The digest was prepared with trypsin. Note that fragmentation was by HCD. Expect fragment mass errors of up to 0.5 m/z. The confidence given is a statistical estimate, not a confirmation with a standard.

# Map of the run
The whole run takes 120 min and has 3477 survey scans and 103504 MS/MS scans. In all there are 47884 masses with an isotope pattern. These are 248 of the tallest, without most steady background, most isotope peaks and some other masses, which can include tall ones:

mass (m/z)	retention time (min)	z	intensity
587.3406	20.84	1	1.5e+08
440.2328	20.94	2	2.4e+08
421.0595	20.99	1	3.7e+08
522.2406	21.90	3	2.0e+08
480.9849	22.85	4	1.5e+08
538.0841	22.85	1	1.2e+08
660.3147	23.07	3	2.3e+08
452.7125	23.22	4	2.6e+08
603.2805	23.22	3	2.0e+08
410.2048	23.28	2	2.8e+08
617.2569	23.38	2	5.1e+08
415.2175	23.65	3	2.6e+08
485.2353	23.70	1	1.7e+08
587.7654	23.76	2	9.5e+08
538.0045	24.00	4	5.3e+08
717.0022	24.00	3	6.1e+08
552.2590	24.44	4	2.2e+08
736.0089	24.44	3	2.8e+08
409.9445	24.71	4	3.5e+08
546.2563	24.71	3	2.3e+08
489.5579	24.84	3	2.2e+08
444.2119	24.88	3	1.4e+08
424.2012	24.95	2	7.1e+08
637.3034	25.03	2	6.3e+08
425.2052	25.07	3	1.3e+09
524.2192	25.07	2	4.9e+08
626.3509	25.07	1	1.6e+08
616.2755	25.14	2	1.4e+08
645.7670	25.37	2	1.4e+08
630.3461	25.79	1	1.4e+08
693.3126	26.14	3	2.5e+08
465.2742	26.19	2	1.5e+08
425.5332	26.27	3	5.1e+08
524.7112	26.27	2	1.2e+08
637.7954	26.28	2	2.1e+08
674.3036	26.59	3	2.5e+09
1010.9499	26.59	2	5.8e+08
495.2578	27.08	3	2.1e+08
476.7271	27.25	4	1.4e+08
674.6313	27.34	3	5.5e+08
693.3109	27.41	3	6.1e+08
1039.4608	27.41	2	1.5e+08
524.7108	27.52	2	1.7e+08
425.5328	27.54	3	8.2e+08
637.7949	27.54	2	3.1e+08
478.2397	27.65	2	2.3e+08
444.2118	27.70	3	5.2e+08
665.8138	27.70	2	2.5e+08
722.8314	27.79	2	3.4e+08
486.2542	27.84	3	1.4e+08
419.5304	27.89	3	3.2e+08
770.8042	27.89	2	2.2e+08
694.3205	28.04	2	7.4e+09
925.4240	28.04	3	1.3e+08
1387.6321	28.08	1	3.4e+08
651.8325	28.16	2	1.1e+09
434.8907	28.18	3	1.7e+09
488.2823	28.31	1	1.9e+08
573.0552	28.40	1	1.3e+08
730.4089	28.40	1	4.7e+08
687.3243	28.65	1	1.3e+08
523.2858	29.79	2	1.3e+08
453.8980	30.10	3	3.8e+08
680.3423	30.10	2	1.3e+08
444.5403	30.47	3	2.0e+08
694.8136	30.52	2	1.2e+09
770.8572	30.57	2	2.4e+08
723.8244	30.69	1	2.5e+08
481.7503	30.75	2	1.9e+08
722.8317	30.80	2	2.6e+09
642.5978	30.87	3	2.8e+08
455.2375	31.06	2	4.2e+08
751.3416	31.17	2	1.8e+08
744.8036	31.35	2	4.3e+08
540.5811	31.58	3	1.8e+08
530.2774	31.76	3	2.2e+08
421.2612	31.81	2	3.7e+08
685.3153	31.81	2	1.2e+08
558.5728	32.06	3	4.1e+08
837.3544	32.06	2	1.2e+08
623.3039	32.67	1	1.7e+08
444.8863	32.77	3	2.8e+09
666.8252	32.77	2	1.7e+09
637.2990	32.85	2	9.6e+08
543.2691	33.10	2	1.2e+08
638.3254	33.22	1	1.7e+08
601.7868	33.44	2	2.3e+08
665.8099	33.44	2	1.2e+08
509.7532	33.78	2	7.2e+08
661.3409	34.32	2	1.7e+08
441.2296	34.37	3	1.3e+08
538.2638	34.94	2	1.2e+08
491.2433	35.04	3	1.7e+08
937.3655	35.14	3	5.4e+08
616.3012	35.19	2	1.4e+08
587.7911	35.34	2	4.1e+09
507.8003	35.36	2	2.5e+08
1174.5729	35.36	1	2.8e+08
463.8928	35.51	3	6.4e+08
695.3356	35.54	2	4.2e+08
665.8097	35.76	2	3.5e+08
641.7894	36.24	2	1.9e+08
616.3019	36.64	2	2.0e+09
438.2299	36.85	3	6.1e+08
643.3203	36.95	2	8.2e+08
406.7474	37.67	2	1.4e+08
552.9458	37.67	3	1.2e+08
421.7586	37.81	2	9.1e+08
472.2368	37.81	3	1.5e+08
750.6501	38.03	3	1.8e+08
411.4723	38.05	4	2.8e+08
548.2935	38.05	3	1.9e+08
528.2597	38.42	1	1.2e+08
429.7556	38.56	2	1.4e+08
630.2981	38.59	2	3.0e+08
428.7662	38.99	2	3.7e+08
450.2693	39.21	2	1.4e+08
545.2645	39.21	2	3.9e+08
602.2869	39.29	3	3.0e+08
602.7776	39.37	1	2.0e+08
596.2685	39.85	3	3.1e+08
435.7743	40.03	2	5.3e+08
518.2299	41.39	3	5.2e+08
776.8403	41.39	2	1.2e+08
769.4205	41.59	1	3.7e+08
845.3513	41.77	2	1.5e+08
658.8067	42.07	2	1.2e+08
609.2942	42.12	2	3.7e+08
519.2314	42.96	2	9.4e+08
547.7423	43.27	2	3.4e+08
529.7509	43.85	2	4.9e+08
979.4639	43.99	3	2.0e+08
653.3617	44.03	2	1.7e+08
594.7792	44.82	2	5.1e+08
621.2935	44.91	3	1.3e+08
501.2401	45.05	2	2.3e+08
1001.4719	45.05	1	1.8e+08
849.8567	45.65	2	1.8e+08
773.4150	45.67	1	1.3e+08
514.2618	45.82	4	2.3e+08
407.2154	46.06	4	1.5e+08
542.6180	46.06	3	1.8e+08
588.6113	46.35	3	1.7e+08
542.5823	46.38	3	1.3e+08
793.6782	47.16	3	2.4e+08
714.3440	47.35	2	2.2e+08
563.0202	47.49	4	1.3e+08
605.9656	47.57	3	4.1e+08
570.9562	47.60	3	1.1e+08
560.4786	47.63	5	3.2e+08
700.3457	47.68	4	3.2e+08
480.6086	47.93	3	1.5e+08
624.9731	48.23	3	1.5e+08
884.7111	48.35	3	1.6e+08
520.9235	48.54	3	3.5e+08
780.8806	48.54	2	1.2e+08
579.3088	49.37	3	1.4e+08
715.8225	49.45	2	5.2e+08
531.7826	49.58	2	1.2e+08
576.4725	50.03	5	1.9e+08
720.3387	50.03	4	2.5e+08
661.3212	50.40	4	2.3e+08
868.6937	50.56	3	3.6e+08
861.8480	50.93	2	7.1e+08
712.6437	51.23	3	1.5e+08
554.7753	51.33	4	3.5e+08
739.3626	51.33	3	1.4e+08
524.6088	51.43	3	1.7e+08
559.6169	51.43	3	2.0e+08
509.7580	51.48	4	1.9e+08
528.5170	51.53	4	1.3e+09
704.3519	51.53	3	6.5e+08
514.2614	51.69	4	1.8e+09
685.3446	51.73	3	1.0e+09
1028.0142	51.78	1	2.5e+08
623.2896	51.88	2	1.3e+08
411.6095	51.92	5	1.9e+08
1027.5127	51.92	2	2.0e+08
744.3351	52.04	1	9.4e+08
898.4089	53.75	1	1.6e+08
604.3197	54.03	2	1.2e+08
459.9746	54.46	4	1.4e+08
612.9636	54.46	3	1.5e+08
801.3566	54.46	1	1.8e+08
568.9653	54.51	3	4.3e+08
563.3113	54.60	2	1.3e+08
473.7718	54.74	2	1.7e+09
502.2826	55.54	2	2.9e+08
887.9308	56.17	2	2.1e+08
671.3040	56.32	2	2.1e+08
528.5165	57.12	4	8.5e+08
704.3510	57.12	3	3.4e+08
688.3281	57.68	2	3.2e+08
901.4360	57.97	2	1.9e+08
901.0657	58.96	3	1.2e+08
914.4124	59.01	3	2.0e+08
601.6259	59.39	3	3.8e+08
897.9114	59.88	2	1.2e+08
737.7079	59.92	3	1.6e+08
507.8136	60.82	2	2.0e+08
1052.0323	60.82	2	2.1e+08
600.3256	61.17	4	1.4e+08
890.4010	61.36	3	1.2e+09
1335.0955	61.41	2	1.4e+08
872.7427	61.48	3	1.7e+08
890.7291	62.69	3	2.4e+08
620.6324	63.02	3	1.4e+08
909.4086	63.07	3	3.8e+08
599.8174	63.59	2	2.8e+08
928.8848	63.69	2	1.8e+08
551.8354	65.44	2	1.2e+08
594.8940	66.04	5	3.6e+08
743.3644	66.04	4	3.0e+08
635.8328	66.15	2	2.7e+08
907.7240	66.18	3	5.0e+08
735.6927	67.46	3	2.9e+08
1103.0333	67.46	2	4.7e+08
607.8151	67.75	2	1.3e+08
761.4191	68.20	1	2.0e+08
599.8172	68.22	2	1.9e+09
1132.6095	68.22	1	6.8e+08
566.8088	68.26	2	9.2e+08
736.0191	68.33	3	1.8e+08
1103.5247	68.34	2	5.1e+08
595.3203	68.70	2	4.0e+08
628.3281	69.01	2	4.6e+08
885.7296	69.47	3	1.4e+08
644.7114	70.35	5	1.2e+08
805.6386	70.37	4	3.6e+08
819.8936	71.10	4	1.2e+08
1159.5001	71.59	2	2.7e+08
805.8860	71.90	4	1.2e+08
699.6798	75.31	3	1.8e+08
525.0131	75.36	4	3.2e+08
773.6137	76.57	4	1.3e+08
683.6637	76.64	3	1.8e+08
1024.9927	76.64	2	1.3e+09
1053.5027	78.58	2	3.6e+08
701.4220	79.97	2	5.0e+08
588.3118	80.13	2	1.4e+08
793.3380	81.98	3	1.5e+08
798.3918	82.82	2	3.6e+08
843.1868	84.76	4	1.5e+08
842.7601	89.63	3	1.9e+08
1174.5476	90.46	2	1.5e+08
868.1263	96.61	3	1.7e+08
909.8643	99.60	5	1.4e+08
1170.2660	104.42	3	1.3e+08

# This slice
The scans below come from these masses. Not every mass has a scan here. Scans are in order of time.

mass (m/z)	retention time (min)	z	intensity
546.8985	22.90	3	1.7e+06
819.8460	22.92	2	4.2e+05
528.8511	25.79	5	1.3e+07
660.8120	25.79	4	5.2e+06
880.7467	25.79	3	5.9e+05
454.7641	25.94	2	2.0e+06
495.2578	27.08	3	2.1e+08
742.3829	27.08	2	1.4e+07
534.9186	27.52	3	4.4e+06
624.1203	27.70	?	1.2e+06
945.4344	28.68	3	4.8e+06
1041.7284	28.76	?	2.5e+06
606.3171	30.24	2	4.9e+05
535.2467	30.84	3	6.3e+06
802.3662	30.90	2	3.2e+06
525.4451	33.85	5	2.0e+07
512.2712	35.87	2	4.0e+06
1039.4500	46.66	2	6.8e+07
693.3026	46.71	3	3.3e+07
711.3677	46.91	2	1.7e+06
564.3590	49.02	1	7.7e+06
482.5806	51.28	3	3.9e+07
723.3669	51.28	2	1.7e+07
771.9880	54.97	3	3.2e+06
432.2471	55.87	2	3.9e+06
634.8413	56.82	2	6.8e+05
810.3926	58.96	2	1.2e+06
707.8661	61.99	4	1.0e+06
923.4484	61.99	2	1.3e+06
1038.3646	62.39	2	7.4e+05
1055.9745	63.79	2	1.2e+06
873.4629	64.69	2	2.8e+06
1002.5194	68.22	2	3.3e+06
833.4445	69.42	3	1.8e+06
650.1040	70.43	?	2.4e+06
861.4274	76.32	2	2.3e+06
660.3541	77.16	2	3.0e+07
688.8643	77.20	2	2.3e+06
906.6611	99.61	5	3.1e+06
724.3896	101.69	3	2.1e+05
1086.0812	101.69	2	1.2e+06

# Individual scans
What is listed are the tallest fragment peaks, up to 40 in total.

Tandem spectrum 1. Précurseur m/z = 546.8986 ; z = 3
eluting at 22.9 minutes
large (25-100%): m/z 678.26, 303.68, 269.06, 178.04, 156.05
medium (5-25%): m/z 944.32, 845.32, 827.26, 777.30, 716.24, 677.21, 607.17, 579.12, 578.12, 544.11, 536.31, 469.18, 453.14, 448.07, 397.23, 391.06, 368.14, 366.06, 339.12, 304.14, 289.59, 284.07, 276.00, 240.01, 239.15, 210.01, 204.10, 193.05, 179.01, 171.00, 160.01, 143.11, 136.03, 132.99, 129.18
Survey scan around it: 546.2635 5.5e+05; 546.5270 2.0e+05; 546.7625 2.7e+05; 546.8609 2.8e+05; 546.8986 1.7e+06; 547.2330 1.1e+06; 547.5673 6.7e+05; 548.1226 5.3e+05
Match: QQTEHAVEGDC(cam)DIH [0.99]
Peaks accounted for:
ion	m/z
y1	156.05
b2-H2O	239.15
y2	269.06
b5-H2O 2+	303.68
b8-H2O 2+	453.14
b4-H2O	469.18
y4	544.11
b6-NH3	678.26
y6	716.24
y7-H2O	827.26
y7	845.32
y8	944.32

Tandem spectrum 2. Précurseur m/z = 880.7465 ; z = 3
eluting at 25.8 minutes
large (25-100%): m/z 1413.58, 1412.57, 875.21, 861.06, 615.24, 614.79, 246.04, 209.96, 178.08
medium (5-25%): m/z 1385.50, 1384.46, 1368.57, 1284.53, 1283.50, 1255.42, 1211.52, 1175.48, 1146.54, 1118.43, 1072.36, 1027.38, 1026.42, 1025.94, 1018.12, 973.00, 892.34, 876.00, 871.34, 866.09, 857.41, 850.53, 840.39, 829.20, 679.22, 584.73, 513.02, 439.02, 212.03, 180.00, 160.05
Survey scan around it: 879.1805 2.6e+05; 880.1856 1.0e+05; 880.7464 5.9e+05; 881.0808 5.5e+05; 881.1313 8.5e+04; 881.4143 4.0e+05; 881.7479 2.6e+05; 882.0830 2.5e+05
Match: C(cam)IC(cam)RPGFAPSHEPHHC(cam)TPARPR [0.90]
Peaks accounted for:
ion	m/z
a2	246.04
y10 2+	615.24
y11 2+ or y6-H2O	679.22
y7-NH3 or y14 2+	840.39
y7	857.41
b15 2+	892.34
y18 2+	1025.94
a10	1118.43
b10	1146.54
y10-NH3	1211.52
b11	1283.50
b11 13C	1284.53
b12	1412.57
b12 13C	1413.58

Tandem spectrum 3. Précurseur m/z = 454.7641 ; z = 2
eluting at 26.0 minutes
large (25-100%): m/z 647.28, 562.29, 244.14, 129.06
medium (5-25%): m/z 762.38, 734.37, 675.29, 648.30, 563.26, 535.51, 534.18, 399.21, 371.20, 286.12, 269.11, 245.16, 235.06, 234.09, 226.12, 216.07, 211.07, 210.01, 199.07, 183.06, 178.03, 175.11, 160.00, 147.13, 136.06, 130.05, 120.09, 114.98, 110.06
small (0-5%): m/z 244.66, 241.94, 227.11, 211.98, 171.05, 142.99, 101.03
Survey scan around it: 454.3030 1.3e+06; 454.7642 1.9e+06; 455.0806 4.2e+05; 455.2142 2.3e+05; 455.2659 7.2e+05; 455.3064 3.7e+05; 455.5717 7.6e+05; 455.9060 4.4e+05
Match: RELYLSK [0.85]; or none of these [0.15]
Peaks accounted for:
ion	m/z
a1	129.06
Y immonium	136.06
y1	147.13
y2-H2O	216.07
y2	234.09
b2-NH3	269.11
b2	286.12
a3	371.20
b3	399.21
b4	562.29
b4 13C	563.26
b5	675.29
b6	762.38

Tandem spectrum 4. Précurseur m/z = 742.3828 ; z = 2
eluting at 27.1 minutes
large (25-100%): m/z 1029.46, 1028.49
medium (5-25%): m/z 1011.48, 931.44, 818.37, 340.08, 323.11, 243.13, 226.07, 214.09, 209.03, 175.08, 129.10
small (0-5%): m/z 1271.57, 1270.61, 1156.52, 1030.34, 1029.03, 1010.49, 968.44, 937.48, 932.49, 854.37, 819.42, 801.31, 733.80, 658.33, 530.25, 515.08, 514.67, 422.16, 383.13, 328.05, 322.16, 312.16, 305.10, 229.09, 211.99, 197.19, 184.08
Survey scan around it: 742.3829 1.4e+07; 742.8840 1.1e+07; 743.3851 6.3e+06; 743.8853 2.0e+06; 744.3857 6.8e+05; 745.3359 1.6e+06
Match: VNNKPIC(cam)QFAHR [0.99]
Peaks accounted for:
ion	m/z
y1	175.08
b2-NH3	197.19
b2	214.09
y2	312.16
b3	328.05
y3	383.13
y8 2+	514.67
y4	530.25
y5	658.33
y6-NH3	801.31
y6	818.37
y6 13C	819.42
y7	931.44
y7 13C	932.49
b8-NH3	937.48
y8-H2O	1010.49
y8-NH3	1011.48
y8	1028.49
y9	1156.52
y10	1270.61
y10 13C	1271.57

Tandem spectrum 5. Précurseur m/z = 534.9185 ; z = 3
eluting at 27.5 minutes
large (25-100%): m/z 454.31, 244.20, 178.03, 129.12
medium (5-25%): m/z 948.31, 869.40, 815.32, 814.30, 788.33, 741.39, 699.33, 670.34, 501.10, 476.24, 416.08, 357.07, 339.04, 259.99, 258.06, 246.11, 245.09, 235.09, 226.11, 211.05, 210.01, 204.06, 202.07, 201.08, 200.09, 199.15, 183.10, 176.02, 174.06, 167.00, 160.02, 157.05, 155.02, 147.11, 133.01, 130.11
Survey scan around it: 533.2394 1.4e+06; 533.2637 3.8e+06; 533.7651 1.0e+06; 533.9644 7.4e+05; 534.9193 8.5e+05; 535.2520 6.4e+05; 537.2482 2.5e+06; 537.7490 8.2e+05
Match: NSC(cam)AADDKATDPLPK [0.99]
Peaks accounted for:
ion	m/z
y1-H2O	129.12
y1	147.11
a2	174.06
b2	202.07
y2-H2O	226.11
y2	244.20
b4-NH3	416.08
y4	454.31
a5	476.24
y6	670.34
y7	741.39
y8	869.40

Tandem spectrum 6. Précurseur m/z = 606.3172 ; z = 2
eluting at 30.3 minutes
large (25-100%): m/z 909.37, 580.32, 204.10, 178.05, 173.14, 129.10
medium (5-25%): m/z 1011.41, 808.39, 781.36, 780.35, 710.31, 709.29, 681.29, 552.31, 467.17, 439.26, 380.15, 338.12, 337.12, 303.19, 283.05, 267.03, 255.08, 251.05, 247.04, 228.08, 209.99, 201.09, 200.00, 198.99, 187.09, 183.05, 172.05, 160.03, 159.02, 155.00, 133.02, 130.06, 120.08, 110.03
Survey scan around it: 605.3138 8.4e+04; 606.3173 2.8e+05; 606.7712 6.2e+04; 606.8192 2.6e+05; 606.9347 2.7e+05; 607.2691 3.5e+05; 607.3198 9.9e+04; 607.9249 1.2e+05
Match: unassigned

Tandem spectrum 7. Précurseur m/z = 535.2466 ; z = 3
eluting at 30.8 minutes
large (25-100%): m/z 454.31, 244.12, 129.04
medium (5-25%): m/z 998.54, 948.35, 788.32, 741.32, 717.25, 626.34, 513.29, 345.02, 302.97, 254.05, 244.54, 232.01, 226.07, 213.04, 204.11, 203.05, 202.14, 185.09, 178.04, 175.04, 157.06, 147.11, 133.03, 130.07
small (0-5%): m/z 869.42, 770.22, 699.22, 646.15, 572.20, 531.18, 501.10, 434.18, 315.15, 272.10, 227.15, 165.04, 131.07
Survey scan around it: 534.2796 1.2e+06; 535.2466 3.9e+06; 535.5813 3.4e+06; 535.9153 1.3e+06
Relative to scan 5, the neutral mass is about 0.98 Da heavier. Shared peaks include that scan's y1, y2, y4, y7 and y8.
Match: N(deam)SC(cam)AADDKATDPLPK [0.95]
Peaks accounted for:
ion	m/z
y1-H2O	129.04
y1	147.11
a2	175.04
b2-H2O	185.09
y2-H2O	226.07
y2	244.12
b3-H2O	345.02
b4	434.18
y4	454.31
b7-H2O	717.25
y7	741.32
y8	869.42

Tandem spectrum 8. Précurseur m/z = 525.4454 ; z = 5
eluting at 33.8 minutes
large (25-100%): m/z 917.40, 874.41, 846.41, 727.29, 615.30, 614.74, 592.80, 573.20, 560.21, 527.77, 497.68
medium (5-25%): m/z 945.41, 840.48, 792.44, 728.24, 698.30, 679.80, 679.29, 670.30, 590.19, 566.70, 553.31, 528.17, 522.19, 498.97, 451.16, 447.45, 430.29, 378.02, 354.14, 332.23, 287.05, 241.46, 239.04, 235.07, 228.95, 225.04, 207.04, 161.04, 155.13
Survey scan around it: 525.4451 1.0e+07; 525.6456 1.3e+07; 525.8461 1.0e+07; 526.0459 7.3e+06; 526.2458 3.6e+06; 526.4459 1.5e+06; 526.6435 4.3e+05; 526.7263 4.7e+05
Match: C(pyrocam)IC(cam)RPGFAPSHEPHHC(cam)TPARPR [0.70]; or none of these [0.30]
Peaks accounted for:
ion	m/z
b2-H2O	239.04
b4 2+	287.05
y8 2+	497.68
y13 3+	528.17
y14 3+	560.21
b4	573.20
y10 2+	614.74
b5	670.30
y11 2+	679.80
b12 2+	698.30
b6	727.29
b6 13C	728.24
a7	846.41
b7	874.41
a8	917.40
b8	945.41

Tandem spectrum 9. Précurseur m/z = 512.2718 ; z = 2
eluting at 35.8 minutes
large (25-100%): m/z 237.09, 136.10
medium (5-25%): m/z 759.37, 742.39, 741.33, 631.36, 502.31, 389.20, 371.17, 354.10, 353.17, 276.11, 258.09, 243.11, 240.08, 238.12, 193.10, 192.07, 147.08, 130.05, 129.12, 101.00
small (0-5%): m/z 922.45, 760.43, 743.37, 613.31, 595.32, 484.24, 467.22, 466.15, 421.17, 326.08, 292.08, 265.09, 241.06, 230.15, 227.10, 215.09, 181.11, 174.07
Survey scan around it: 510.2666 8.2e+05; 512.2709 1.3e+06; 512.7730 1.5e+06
Match: TYQEILEK [0.99]
Peaks accounted for:
ion	m/z
y1-H2O	129.12
Y immonium	136.10
y1	147.08
a2	237.09
y2-H2O	258.09
b2	265.09
y2	276.11
y3-H2O or y6-H2O 2+	371.17
y3	389.20
y4-H2O	484.24
y4	502.31
y5-H2O	613.31
y5	631.36
y6-H2O	741.33
y6-NH3	742.39
y6-NH3 13C	743.37
y6	759.37
y6 13C	760.43
y7	922.45

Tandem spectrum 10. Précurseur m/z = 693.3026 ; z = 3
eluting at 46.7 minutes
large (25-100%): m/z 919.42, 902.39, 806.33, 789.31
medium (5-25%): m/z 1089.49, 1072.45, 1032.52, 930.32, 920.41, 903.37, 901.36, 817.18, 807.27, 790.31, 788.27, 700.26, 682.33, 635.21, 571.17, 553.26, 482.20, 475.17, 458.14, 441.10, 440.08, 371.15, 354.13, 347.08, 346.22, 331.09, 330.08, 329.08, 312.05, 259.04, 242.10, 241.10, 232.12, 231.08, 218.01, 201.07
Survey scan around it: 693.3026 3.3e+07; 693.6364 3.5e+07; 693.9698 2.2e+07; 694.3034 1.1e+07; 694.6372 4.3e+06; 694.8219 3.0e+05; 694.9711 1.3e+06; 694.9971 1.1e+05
Match: EELQAEEC(cam)GILNGC(cam)ENGR [0.99]
Peaks accounted for:
ion	m/z
a2	231.08
y2	232.12
b2-H2O	241.10
b2	259.04
y3-NH3	329.08
y3	346.22
b3-H2O	354.13
y4-NH3	458.14
y4	475.17
b4-H2O	482.20
b5-H2O	553.26
b5 or b10-H2O 2+	571.17
y5	635.21
b6-H2O	682.33
b6	700.26
y7-H2O	788.27
y7	806.33
y7 13C	807.27
y8-NH3 or y16-NH3 2+	902.39
y8	919.42
y8 13C	920.41
y9	1032.52
y10-NH3	1072.45
y10	1089.49

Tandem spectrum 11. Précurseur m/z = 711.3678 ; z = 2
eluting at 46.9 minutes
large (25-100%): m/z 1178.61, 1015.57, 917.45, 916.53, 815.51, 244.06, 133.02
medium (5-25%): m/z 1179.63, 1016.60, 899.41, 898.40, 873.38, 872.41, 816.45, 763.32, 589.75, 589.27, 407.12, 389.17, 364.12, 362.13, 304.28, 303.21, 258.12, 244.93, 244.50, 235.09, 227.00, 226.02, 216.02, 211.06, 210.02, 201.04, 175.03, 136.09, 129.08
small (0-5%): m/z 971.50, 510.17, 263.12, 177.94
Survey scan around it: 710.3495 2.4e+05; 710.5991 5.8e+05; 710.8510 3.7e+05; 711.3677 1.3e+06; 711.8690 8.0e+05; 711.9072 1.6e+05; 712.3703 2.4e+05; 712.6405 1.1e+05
Match: DQYVTPETVTIR [0.99]
Peaks accounted for:
ion	m/z
Y immonium	136.09
y1	175.03
a2	216.02
b2-H2O	226.02
b2-NH3	227.00
b2	244.06
b3	407.12
y5 or b5-H2O	589.27
y10 2+	589.75
y7	815.51
y7 13C	816.45
y8-H2O	898.40
y8-NH3	899.41
y8	916.53
y9	1015.57
y9 13C	1016.60
y10	1178.61
y10 13C	1179.63

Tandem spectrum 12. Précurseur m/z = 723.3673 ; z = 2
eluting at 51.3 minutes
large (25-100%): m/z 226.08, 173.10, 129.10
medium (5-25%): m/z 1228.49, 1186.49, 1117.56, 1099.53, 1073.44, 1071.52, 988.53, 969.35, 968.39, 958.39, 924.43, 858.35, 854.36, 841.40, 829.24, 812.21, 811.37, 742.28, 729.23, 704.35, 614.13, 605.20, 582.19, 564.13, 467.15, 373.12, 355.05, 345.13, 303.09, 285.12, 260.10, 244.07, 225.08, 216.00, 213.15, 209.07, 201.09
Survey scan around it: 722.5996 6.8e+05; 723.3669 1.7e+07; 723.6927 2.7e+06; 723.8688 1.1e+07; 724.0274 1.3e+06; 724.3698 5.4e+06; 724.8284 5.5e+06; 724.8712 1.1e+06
Match: LSQEFHSLEDKL [0.99]
Peaks accounted for:
ion	m/z
a2	173.10
b2	201.09
y2	260.10
b5	605.20
y6	704.35
b6	742.28
b7-H2O	811.37
b7-H2O 13C	812.21
b7	829.24
y7	841.40
b8-H2O	924.43
y8	988.53
b9	1071.52
y9-H2O	1099.53
y9	1117.56
b10	1186.49

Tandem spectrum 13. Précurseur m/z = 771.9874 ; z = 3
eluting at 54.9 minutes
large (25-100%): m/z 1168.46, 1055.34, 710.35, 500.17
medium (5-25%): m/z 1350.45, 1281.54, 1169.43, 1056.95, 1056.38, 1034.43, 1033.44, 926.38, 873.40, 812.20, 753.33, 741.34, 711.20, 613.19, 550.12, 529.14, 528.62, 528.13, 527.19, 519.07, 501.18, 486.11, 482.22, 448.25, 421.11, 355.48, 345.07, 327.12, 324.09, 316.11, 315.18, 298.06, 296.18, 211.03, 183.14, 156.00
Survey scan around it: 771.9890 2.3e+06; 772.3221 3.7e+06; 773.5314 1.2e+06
Match: AC(cam)HC(cam)PDAGGELIC(cam)YPLPSC(cam)H [0.99]
Peaks accounted for:
ion	m/z
y1	156.00
y2-H2O	298.06
y2	316.11
y4-H2O	482.22
y4	500.17
b10-H2O 2+	519.07
b10 2+	528.62
b4	529.14
y5	613.19
y6	710.35
y6 13C	711.20
b6	741.34
b7	812.20
y7	873.40
b9	926.38
y8	1033.44
b10	1055.34
b10 13C	1056.38
b11	1168.46
b11 13C	1169.43
b12	1281.54

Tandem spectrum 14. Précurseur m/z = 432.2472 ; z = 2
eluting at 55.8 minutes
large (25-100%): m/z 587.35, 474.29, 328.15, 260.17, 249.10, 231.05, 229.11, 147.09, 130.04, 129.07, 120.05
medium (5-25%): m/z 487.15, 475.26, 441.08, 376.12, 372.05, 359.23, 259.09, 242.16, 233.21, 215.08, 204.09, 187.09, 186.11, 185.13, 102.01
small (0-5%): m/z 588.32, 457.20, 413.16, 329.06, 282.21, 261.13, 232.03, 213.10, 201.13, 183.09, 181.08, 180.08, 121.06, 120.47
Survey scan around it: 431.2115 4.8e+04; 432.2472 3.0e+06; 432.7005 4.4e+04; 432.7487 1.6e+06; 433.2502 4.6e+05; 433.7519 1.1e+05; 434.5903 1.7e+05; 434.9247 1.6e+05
Match: EFLDVIK [0.95]
Peaks accounted for:
ion	m/z
a1	102.01
F immonium	120.05
y1-H2O	129.07
y1-NH3	130.04
y1	147.09
y2-H2O	242.16
a2	249.10
b2-H2O	259.09
y2	260.17
y3	359.23
b3-H2O	372.05
y4-NH3	457.20
y4	474.29
y4 13C	475.26
b4-H2O	487.15
y5	587.35
y5 13C	588.32

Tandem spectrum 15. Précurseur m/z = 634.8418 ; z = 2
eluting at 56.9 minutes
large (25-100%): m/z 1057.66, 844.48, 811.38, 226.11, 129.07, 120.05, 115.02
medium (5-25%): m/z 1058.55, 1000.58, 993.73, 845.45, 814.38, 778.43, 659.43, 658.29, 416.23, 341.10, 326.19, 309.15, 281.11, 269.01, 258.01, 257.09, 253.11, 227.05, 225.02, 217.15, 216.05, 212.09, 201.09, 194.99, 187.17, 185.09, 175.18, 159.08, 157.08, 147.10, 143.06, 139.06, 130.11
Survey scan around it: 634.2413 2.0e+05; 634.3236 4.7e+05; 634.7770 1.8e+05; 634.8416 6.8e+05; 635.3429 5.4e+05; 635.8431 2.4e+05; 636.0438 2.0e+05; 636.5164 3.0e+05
Match: (cam)-GPGGVWAAEVIR [0.70]; or none of these [0.30]
Peaks accounted for:
ion	m/z
b1	115.02
y1-H2O	157.08
W immonium	159.08
y1	175.18
b2	212.09
b3	269.01
b4-NH3	309.15
b4	326.19
y6	658.29
y6 13C	659.43
y7	844.48
y7 13C	845.45
y9	1000.58
y10	1057.66
y10 13C	1058.55

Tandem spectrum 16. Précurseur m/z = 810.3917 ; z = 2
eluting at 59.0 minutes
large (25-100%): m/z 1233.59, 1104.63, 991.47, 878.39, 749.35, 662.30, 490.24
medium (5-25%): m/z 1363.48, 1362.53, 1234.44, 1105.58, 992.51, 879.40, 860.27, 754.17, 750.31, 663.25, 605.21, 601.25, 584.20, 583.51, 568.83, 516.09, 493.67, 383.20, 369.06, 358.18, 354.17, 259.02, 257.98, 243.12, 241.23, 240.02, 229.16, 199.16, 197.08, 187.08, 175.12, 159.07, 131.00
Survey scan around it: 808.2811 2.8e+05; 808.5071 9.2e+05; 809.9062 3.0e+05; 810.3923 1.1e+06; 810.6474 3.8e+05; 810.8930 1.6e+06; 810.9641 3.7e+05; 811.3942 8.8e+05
Match: SAVEELLESGDSVER [0.99]
Peaks accounted for:
ion	m/z
a2	131.00
b2	159.07
y1	175.12
b3-H2O	240.02
b4-H2O	369.06
y4	490.24
b5	516.09
a6	601.25
y5	605.21
y6	662.30
y6 13C	663.25
y7	749.35
y7 13C	750.31
y8	878.39
y8 13C	879.40
y9	991.47
y9 13C	992.51
y10	1104.63
y10 13C	1105.58
y11	1233.59
y11 13C	1234.44
y12	1362.53
y12 13C	1363.48

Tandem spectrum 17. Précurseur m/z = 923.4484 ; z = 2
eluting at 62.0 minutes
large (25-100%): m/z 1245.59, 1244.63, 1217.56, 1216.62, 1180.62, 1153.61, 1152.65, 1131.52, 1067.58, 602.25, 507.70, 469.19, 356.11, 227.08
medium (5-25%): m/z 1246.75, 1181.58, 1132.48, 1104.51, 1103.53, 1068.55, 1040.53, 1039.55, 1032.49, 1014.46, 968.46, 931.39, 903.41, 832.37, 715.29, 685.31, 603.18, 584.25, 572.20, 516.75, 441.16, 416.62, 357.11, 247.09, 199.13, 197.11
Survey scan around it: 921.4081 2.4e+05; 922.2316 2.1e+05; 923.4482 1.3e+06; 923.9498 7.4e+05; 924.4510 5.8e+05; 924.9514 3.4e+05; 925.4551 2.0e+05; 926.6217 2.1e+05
Match: RGNEDIM(ox)VTVIPEEID [0.99]
Peaks accounted for:
ion	m/z
b2-NH3	197.11
y2	247.09
b9 2+	516.75
b5	572.20
y5-H2O	584.25
y5	602.25
y5 13C	603.18
b6	685.31
y6	715.29
b7	832.37
a8	903.41
b8	931.39
y9 or b9-H2O	1014.46
b9	1032.49
a10	1103.53
b10	1131.52
b10 13C	1132.48
a11	1216.62
b11	1244.63
b11 13C	1245.59

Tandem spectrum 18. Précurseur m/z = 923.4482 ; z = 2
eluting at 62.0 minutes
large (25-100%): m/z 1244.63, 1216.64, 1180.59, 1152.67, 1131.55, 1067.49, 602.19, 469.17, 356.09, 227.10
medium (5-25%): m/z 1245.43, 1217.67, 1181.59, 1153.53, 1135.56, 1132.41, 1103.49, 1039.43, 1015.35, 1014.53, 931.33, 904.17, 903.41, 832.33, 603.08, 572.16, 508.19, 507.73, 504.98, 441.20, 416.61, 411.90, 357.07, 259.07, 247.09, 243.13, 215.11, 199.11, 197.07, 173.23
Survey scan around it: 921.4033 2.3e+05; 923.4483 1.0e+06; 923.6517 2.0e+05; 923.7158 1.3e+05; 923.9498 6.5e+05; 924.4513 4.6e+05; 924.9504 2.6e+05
Same precursor as scan 17 and at about the same time. Shared peaks include scan 17's b5, b7, b8, b10, b11, y2 and y5.
Match: RGNEDIM(ox)VTVIPEEID [0.90]
Peaks accounted for:
ion	m/z
b2-NH3	197.07
y2	247.09
y4	504.98
b5	572.16
y5	602.19
y5 13C	603.08
b7	832.33
a8	903.41
b8	931.33
y9	1014.53
b9-NH3	1015.35
a10	1103.49
b10	1131.55
b10 13C	1132.41
b11	1244.63
b11 13C	1245.43

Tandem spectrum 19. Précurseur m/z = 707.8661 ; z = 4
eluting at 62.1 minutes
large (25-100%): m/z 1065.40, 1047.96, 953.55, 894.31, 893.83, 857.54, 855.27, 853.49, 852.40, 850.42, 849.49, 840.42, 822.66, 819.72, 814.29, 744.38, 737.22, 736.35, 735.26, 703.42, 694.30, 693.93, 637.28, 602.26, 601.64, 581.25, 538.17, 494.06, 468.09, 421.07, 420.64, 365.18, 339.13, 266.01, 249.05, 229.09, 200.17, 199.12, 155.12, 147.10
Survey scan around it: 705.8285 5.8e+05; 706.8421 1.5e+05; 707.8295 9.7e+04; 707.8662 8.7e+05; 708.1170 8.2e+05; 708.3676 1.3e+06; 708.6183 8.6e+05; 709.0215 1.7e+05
Match: HQVEIELSEHALTTDTAIHTDNLLK [0.99]
Peaks accounted for:
ion	m/z
y1	147.10
b2-NH3	249.05
b2	266.01
b3	365.18
b4	494.06
y5	602.26
b11 2+	637.28
b12 2+	694.30
y6	703.42
b6	736.35
b13 2+	744.38
y15 2+	814.29
y7	840.42
b7	849.49
b15 2+	852.40
y23 3+	855.27
b16-H2O 2+	893.83
y8	953.55
b9	1065.40

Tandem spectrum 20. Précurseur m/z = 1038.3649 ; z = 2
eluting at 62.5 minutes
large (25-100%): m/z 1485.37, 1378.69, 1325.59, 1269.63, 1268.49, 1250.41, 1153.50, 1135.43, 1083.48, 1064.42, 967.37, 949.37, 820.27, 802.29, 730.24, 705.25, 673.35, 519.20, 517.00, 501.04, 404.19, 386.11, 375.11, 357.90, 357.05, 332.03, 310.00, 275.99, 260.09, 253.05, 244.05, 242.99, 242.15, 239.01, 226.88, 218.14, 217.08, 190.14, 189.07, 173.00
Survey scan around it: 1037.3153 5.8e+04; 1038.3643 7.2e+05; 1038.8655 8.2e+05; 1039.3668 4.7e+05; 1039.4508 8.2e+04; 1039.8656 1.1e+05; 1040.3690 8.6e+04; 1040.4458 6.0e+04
Match: SEDGSDC(cam)GDADFDWDHTF [0.99]
Peaks accounted for:
ion	m/z
a2	189.07
b2	217.08
b3	332.03
y3	404.19
y4	519.20
y5	705.25
y6	820.27
y7	967.37
y9	1153.50
y10	1268.49
y10 13C	1269.63
y11	1325.59
y12	1485.37

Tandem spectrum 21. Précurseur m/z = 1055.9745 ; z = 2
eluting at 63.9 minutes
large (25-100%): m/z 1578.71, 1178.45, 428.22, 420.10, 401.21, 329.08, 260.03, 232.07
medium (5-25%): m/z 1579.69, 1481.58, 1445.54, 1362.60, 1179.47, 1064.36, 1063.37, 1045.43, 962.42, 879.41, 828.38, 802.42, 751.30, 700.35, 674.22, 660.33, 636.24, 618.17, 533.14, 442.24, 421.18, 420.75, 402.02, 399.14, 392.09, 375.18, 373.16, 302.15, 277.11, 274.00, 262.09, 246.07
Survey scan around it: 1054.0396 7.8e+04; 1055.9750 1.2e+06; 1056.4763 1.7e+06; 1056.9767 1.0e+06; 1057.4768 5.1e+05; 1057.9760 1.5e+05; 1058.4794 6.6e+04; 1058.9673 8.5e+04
Match: C(cam)VC(cam)LPGFVPSDKPNYC(cam)TP [0.90]
Peaks accounted for:
ion	m/z
a2	232.07
b2	260.03
a3	392.09
b3	420.10
b4	533.14
y5-H2O	636.24
y6	751.30
y7	879.41
y9-H2O	1063.37
y10	1178.45
y10 13C	1179.47
y13	1481.58
y14	1578.71
y14 13C	1579.69

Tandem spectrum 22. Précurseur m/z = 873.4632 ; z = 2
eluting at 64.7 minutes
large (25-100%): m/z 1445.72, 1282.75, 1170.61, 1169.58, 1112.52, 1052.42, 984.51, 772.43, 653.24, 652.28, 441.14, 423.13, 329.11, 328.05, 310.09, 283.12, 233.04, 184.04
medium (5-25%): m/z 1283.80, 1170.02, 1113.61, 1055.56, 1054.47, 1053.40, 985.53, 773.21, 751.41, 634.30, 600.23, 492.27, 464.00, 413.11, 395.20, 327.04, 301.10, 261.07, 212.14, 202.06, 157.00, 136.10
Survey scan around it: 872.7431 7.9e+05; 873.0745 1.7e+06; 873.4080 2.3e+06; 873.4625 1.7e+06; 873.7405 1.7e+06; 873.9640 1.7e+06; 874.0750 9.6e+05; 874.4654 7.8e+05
Match: (cam)-GSVYIGGAPDVAVLTGGR [0.35]; or none of these [0.65]
Peaks accounted for:
ion	m/z
Y immonium	136.10
y1-H2O	157.00
b2-H2O	184.04
b2	202.06
b3-H2O	283.12
b3	301.10
b6	634.30
y8	772.43
y10	984.51
y10 13C	985.53
y11	1055.56
y12	1112.52
y12 13C	1113.61
y13	1169.58
y14	1282.75
y14 13C	1283.80
y15	1445.72

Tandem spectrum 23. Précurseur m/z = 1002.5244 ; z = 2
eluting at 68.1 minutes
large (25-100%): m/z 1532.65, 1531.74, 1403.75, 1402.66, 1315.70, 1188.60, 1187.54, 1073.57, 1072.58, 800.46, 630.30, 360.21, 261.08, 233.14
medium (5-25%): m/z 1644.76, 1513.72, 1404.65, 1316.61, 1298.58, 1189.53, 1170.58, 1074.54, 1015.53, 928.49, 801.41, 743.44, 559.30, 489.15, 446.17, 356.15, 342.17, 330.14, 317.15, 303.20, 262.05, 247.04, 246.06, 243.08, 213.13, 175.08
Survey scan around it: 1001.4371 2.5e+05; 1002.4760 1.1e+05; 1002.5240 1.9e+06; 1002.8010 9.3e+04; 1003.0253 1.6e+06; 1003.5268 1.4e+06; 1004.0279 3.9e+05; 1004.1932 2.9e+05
Match: LFVLESQN(deam)GSQGLALEAAR [0.95]
Peaks accounted for:
ion	m/z
y1	175.08
a2	233.14
b2-H2O	243.08
y2	246.06
b2	261.08
y3	317.15
b3-H2O	342.17
b3	360.21
y4	446.17
y5	559.30
y6	630.30
y7	743.44
y8	800.46
y8 13C	801.41
y9	928.49
y10	1015.53
y11	1072.58
y11 13C	1073.57
y12-NH3	1170.58
y12	1187.54
y12 13C	1188.60
y13-NH3	1298.58
y13	1315.70
y13 13C	1316.61
y14	1402.66
y14 13C	1403.75
y15-H2O	1513.72
y15	1531.74
y15 13C	1532.65
y16	1644.76

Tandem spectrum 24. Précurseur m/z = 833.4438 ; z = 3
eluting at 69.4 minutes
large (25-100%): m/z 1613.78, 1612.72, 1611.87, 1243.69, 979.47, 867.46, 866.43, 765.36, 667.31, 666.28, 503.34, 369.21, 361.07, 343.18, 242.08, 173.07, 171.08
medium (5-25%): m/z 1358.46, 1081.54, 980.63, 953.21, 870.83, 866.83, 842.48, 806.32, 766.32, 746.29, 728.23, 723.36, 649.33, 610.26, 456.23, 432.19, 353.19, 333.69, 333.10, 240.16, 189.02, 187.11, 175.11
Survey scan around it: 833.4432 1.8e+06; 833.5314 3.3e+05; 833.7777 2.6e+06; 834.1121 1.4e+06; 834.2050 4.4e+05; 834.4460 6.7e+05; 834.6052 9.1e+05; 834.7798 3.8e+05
Match: STATIN(deam)GLKPGVDYTITVYAVTGR [0.80]; or none of these [0.20]
Peaks accounted for:
ion	m/z
b2-H2O	171.08
y1	175.11
b2	189.02
b3-H2O	242.08
y3	333.10
y6 2+	333.69
b4-H2O	343.18
b4	361.07
y4	432.19
b5-H2O	456.23
y5	503.34
y6-NH3	649.33
y6	666.28
y6 13C	667.31
y7	765.36
y7 13C	766.32
y15 2+	806.32
y8	866.43
y16 2+	870.83
y9	979.47
y9 13C	980.63
y11	1243.69
y15	1611.87
y15 13C	1612.72

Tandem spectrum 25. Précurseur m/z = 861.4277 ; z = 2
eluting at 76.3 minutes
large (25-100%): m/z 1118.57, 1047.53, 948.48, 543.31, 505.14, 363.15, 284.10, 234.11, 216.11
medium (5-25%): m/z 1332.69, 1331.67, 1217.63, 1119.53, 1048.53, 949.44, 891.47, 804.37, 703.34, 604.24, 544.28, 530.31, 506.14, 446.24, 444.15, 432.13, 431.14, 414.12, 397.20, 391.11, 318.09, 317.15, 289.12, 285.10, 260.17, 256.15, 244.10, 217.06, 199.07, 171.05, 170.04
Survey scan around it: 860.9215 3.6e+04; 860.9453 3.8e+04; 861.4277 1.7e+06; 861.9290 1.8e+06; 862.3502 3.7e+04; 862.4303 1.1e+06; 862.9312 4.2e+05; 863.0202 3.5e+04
Match: (cam)-WFNVAVGSTC(cam)PWLK [0.90]
Peaks accounted for:
ion	m/z
a1	216.11
b1	244.10
y2	260.17
a2	363.15
b2	391.11
y3	446.24
b3	505.14
b3 13C	506.14
y4	543.31
y4 13C	544.28
b4	604.24
y5	703.34
y6	804.37
y7	891.47
y8	948.48
y8 13C	949.44
y9	1047.53
y9 13C	1048.53
y10	1118.57
y10 13C	1119.53
y11	1217.63
y12	1331.67
y12 13C	1332.69

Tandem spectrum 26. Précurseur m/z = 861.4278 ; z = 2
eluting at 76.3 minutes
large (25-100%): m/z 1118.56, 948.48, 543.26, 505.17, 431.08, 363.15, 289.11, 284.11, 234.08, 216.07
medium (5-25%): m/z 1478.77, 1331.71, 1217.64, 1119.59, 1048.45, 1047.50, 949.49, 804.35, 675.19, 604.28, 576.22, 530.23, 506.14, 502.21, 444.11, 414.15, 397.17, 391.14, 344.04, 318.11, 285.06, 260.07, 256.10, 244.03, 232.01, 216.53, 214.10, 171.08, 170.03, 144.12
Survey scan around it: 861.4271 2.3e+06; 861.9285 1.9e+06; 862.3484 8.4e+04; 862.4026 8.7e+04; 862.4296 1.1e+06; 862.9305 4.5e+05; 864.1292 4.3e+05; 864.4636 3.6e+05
The same precursor as scan 25 and at about the same time. Shared peaks include scan 25's y2, y4, y6, y8, y9, y10, y11 and y12.
Match: (cam)-WFNVAVGSTC(cam)PWLK [0.90]
Peaks accounted for:
ion	m/z
a1	216.07
b1	244.03
y2	260.07
a2	363.15
b2	391.14
b3	505.17
b3 13C	506.14
y4	543.26
a4	576.22
b4	604.28
b5	675.19
y6	804.35
y8	948.48
y8 13C	949.49
y9	1047.50
y9 13C	1048.45
y10	1118.56
y10 13C	1119.59
y11	1217.64
y12	1331.71
y13	1478.77

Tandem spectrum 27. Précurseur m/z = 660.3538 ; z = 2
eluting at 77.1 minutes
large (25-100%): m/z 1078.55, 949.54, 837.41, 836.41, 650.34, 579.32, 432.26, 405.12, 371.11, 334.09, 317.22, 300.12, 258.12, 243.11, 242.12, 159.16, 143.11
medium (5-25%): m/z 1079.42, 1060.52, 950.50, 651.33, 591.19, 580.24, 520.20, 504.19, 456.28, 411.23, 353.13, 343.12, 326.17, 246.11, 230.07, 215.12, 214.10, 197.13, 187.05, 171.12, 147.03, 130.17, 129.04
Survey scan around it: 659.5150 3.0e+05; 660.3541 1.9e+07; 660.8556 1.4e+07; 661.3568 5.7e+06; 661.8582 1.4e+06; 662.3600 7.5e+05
Match: AGIELWAFDAVK [0.99]
Peaks accounted for:
ion	m/z
b2	129.04
y1-NH3	130.17
y1	147.03
W immonium	159.16
a3	214.10
b3	242.12
y2	246.11
y3-NH3	300.12
y3	317.22
y6 2+	326.17
a4	343.12
b4-H2O	353.13
b4	371.11
y4	432.26
a5	456.28
y5	579.32
y5 13C	580.24
y6	650.34
y7	836.41
y7 13C	837.41
y8	949.54
y8 13C	950.50
y9-H2O	1060.52
y9	1078.55
y9 13C	1079.42

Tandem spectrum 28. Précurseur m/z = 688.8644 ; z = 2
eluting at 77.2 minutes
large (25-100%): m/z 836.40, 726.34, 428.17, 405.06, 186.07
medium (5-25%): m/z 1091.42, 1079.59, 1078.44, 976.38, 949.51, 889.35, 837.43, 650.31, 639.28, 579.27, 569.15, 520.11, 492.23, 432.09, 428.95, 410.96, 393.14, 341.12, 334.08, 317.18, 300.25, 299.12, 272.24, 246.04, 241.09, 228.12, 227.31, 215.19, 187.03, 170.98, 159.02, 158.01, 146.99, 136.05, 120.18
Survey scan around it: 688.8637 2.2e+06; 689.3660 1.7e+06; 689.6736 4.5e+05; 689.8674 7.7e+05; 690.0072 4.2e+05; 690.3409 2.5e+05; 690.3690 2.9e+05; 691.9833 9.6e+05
Compared with scan 27, the neutral mass is about 57.02 Da heavier. The peaks in common include scan 27's y2, y3, y4, y5, y6, y7, y8 and y9. Shifted by that mass: that scan's b2 to 186.07, b3 to 299.12, b4 to 428.17.
Match: (cam)-AGIELWAFDAVK [0.70]; or none of these [0.30]
Peaks accounted for:
ion	m/z
F immonium	120.18
y1	146.99
a2	158.01
W immonium	159.02
b2	186.07
y2-H2O	228.12
y2	246.04
b3	299.12
y3	317.18
b4	428.17
y4	432.09
y5	579.27
y6	650.31
y7	836.40
y8	949.51
y9	1078.44
y9 13C	1079.59

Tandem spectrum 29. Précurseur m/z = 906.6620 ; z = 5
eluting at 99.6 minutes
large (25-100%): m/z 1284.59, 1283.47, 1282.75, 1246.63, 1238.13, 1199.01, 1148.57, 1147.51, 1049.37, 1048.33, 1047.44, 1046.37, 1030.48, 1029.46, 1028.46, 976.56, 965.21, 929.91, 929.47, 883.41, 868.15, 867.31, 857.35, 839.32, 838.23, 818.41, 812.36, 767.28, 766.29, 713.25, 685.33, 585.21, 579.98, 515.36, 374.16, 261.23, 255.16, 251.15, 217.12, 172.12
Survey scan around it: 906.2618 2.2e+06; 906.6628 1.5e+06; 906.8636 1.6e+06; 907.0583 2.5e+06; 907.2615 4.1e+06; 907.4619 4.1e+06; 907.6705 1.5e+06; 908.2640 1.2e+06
Match: no confident match

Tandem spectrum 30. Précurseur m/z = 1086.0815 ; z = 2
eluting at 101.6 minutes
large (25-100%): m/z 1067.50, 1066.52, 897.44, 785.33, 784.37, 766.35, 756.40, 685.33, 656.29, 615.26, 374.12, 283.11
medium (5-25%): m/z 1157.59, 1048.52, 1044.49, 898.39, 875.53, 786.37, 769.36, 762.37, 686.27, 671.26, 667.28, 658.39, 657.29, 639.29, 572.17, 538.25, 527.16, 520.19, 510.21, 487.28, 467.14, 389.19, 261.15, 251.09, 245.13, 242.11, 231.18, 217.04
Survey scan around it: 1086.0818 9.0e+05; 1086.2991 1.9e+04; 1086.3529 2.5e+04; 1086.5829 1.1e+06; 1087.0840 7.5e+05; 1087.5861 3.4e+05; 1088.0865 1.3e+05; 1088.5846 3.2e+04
Match: LHTDAFVPGQPFELQFLVL [0.90]
Peaks accounted for:
ion	m/z
y2	231.18
b2	251.09
b4	467.14
a5	510.21
b5-H2O	520.19
b5	538.25
b6-H2O	667.28
b6	685.33
b6 13C	686.27
a7	756.40
b7-H2O	766.35
b7	784.37
b7 13C	785.33
b10-H2O	1048.52
b10	1066.52
b10 13C	1067.50

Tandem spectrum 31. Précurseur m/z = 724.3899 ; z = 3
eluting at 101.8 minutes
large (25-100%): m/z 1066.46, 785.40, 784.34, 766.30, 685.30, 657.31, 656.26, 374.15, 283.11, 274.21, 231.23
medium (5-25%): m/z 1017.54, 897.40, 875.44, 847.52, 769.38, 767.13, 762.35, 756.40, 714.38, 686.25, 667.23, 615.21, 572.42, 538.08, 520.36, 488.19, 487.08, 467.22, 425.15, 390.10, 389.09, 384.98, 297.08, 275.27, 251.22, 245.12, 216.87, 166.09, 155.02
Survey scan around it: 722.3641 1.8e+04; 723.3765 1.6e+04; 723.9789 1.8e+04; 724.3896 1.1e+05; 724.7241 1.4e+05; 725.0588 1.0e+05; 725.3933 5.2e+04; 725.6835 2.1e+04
Same neutral mass as scan 30, at another charge and at about the same time. The peaks in common include that scan's b2, b4, b6, b7, b10 and y2.
Match: LHTDAFVPGQPFELQFLVL [0.90]
Peaks accounted for:
ion	m/z
y2	231.23
b2	251.22
b4	467.22
b12 2+	656.26
b6-H2O	667.23
b6	685.30
b6 13C	686.25
y6-H2O	714.38
a7	756.40
b7-H2O	766.30
b7-H2O 13C	767.13
b7	784.34
b7 13C	785.40
b10	1066.46

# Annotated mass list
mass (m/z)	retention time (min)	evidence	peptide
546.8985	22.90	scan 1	QQTEHAVEGDC(cam)DIH
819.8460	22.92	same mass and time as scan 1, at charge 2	QQTEHAVEGDC(cam)DIH
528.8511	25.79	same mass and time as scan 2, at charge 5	C(cam)IC(cam)RPGFAPSHEPHHC(cam)TPARPR
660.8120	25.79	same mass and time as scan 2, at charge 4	C(cam)IC(cam)RPGFAPSHEPHHC(cam)TPARPR
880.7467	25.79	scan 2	C(cam)IC(cam)RPGFAPSHEPHHC(cam)TPARPR
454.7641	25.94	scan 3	RELYLSK
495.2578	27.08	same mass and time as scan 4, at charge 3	VNNKPIC(cam)QFAHR
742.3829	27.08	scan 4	VNNKPIC(cam)QFAHR
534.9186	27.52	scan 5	NSC(cam)AADDKATDPLPK
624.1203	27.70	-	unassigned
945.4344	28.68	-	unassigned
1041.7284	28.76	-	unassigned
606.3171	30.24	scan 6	unassigned
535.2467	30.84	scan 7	N(deam)SC(cam)AADDKATDPLPK
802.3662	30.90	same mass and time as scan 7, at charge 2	N(deam)SC(cam)AADDKATDPLPK
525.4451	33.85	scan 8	C(pyrocam)IC(cam)RPGFAPSHEPHHC(cam)TPARPR (uncertain)
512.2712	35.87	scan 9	TYQEILEK
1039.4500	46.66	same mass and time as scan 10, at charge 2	EELQAEEC(cam)GILNGC(cam)ENGR
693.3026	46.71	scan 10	EELQAEEC(cam)GILNGC(cam)ENGR
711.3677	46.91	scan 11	DQYVTPETVTIR
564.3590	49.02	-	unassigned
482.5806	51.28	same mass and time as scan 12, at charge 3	LSQEFHSLEDKL
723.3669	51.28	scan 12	LSQEFHSLEDKL
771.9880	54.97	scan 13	AC(cam)HC(cam)PDAGGELIC(cam)YPLPSC(cam)H
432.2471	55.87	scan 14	EFLDVIK
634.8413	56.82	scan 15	(cam)-GPGGVWAAEVIR (uncertain)
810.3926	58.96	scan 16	SAVEELLESGDSVER
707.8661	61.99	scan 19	HQVEIELSEHALTTDTAIHTDNLLK
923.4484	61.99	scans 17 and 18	RGNEDIM(ox)VTVIPEEID
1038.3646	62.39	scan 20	SEDGSDC(cam)GDADFDWDHTF
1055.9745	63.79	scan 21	C(cam)VC(cam)LPGFVPSDKPNYC(cam)TP
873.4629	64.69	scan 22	(cam)-GSVYIGGAPDVAVLTGGR (only a guess)
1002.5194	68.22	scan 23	LFVLESQN(deam)GSQGLALEAAR
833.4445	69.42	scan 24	STATIN(deam)GLKPGVDYTITVYAVTGR (uncertain)
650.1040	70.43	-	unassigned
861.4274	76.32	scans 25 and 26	(cam)-WFNVAVGSTC(cam)PWLK
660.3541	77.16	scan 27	AGIELWAFDAVK
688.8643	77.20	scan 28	(cam)-AGIELWAFDAVK (uncertain)
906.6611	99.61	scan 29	unassigned
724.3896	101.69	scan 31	LHTDAFVPGQPFELQFLVL
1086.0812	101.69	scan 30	LHTDAFVPGQPFELQFLVL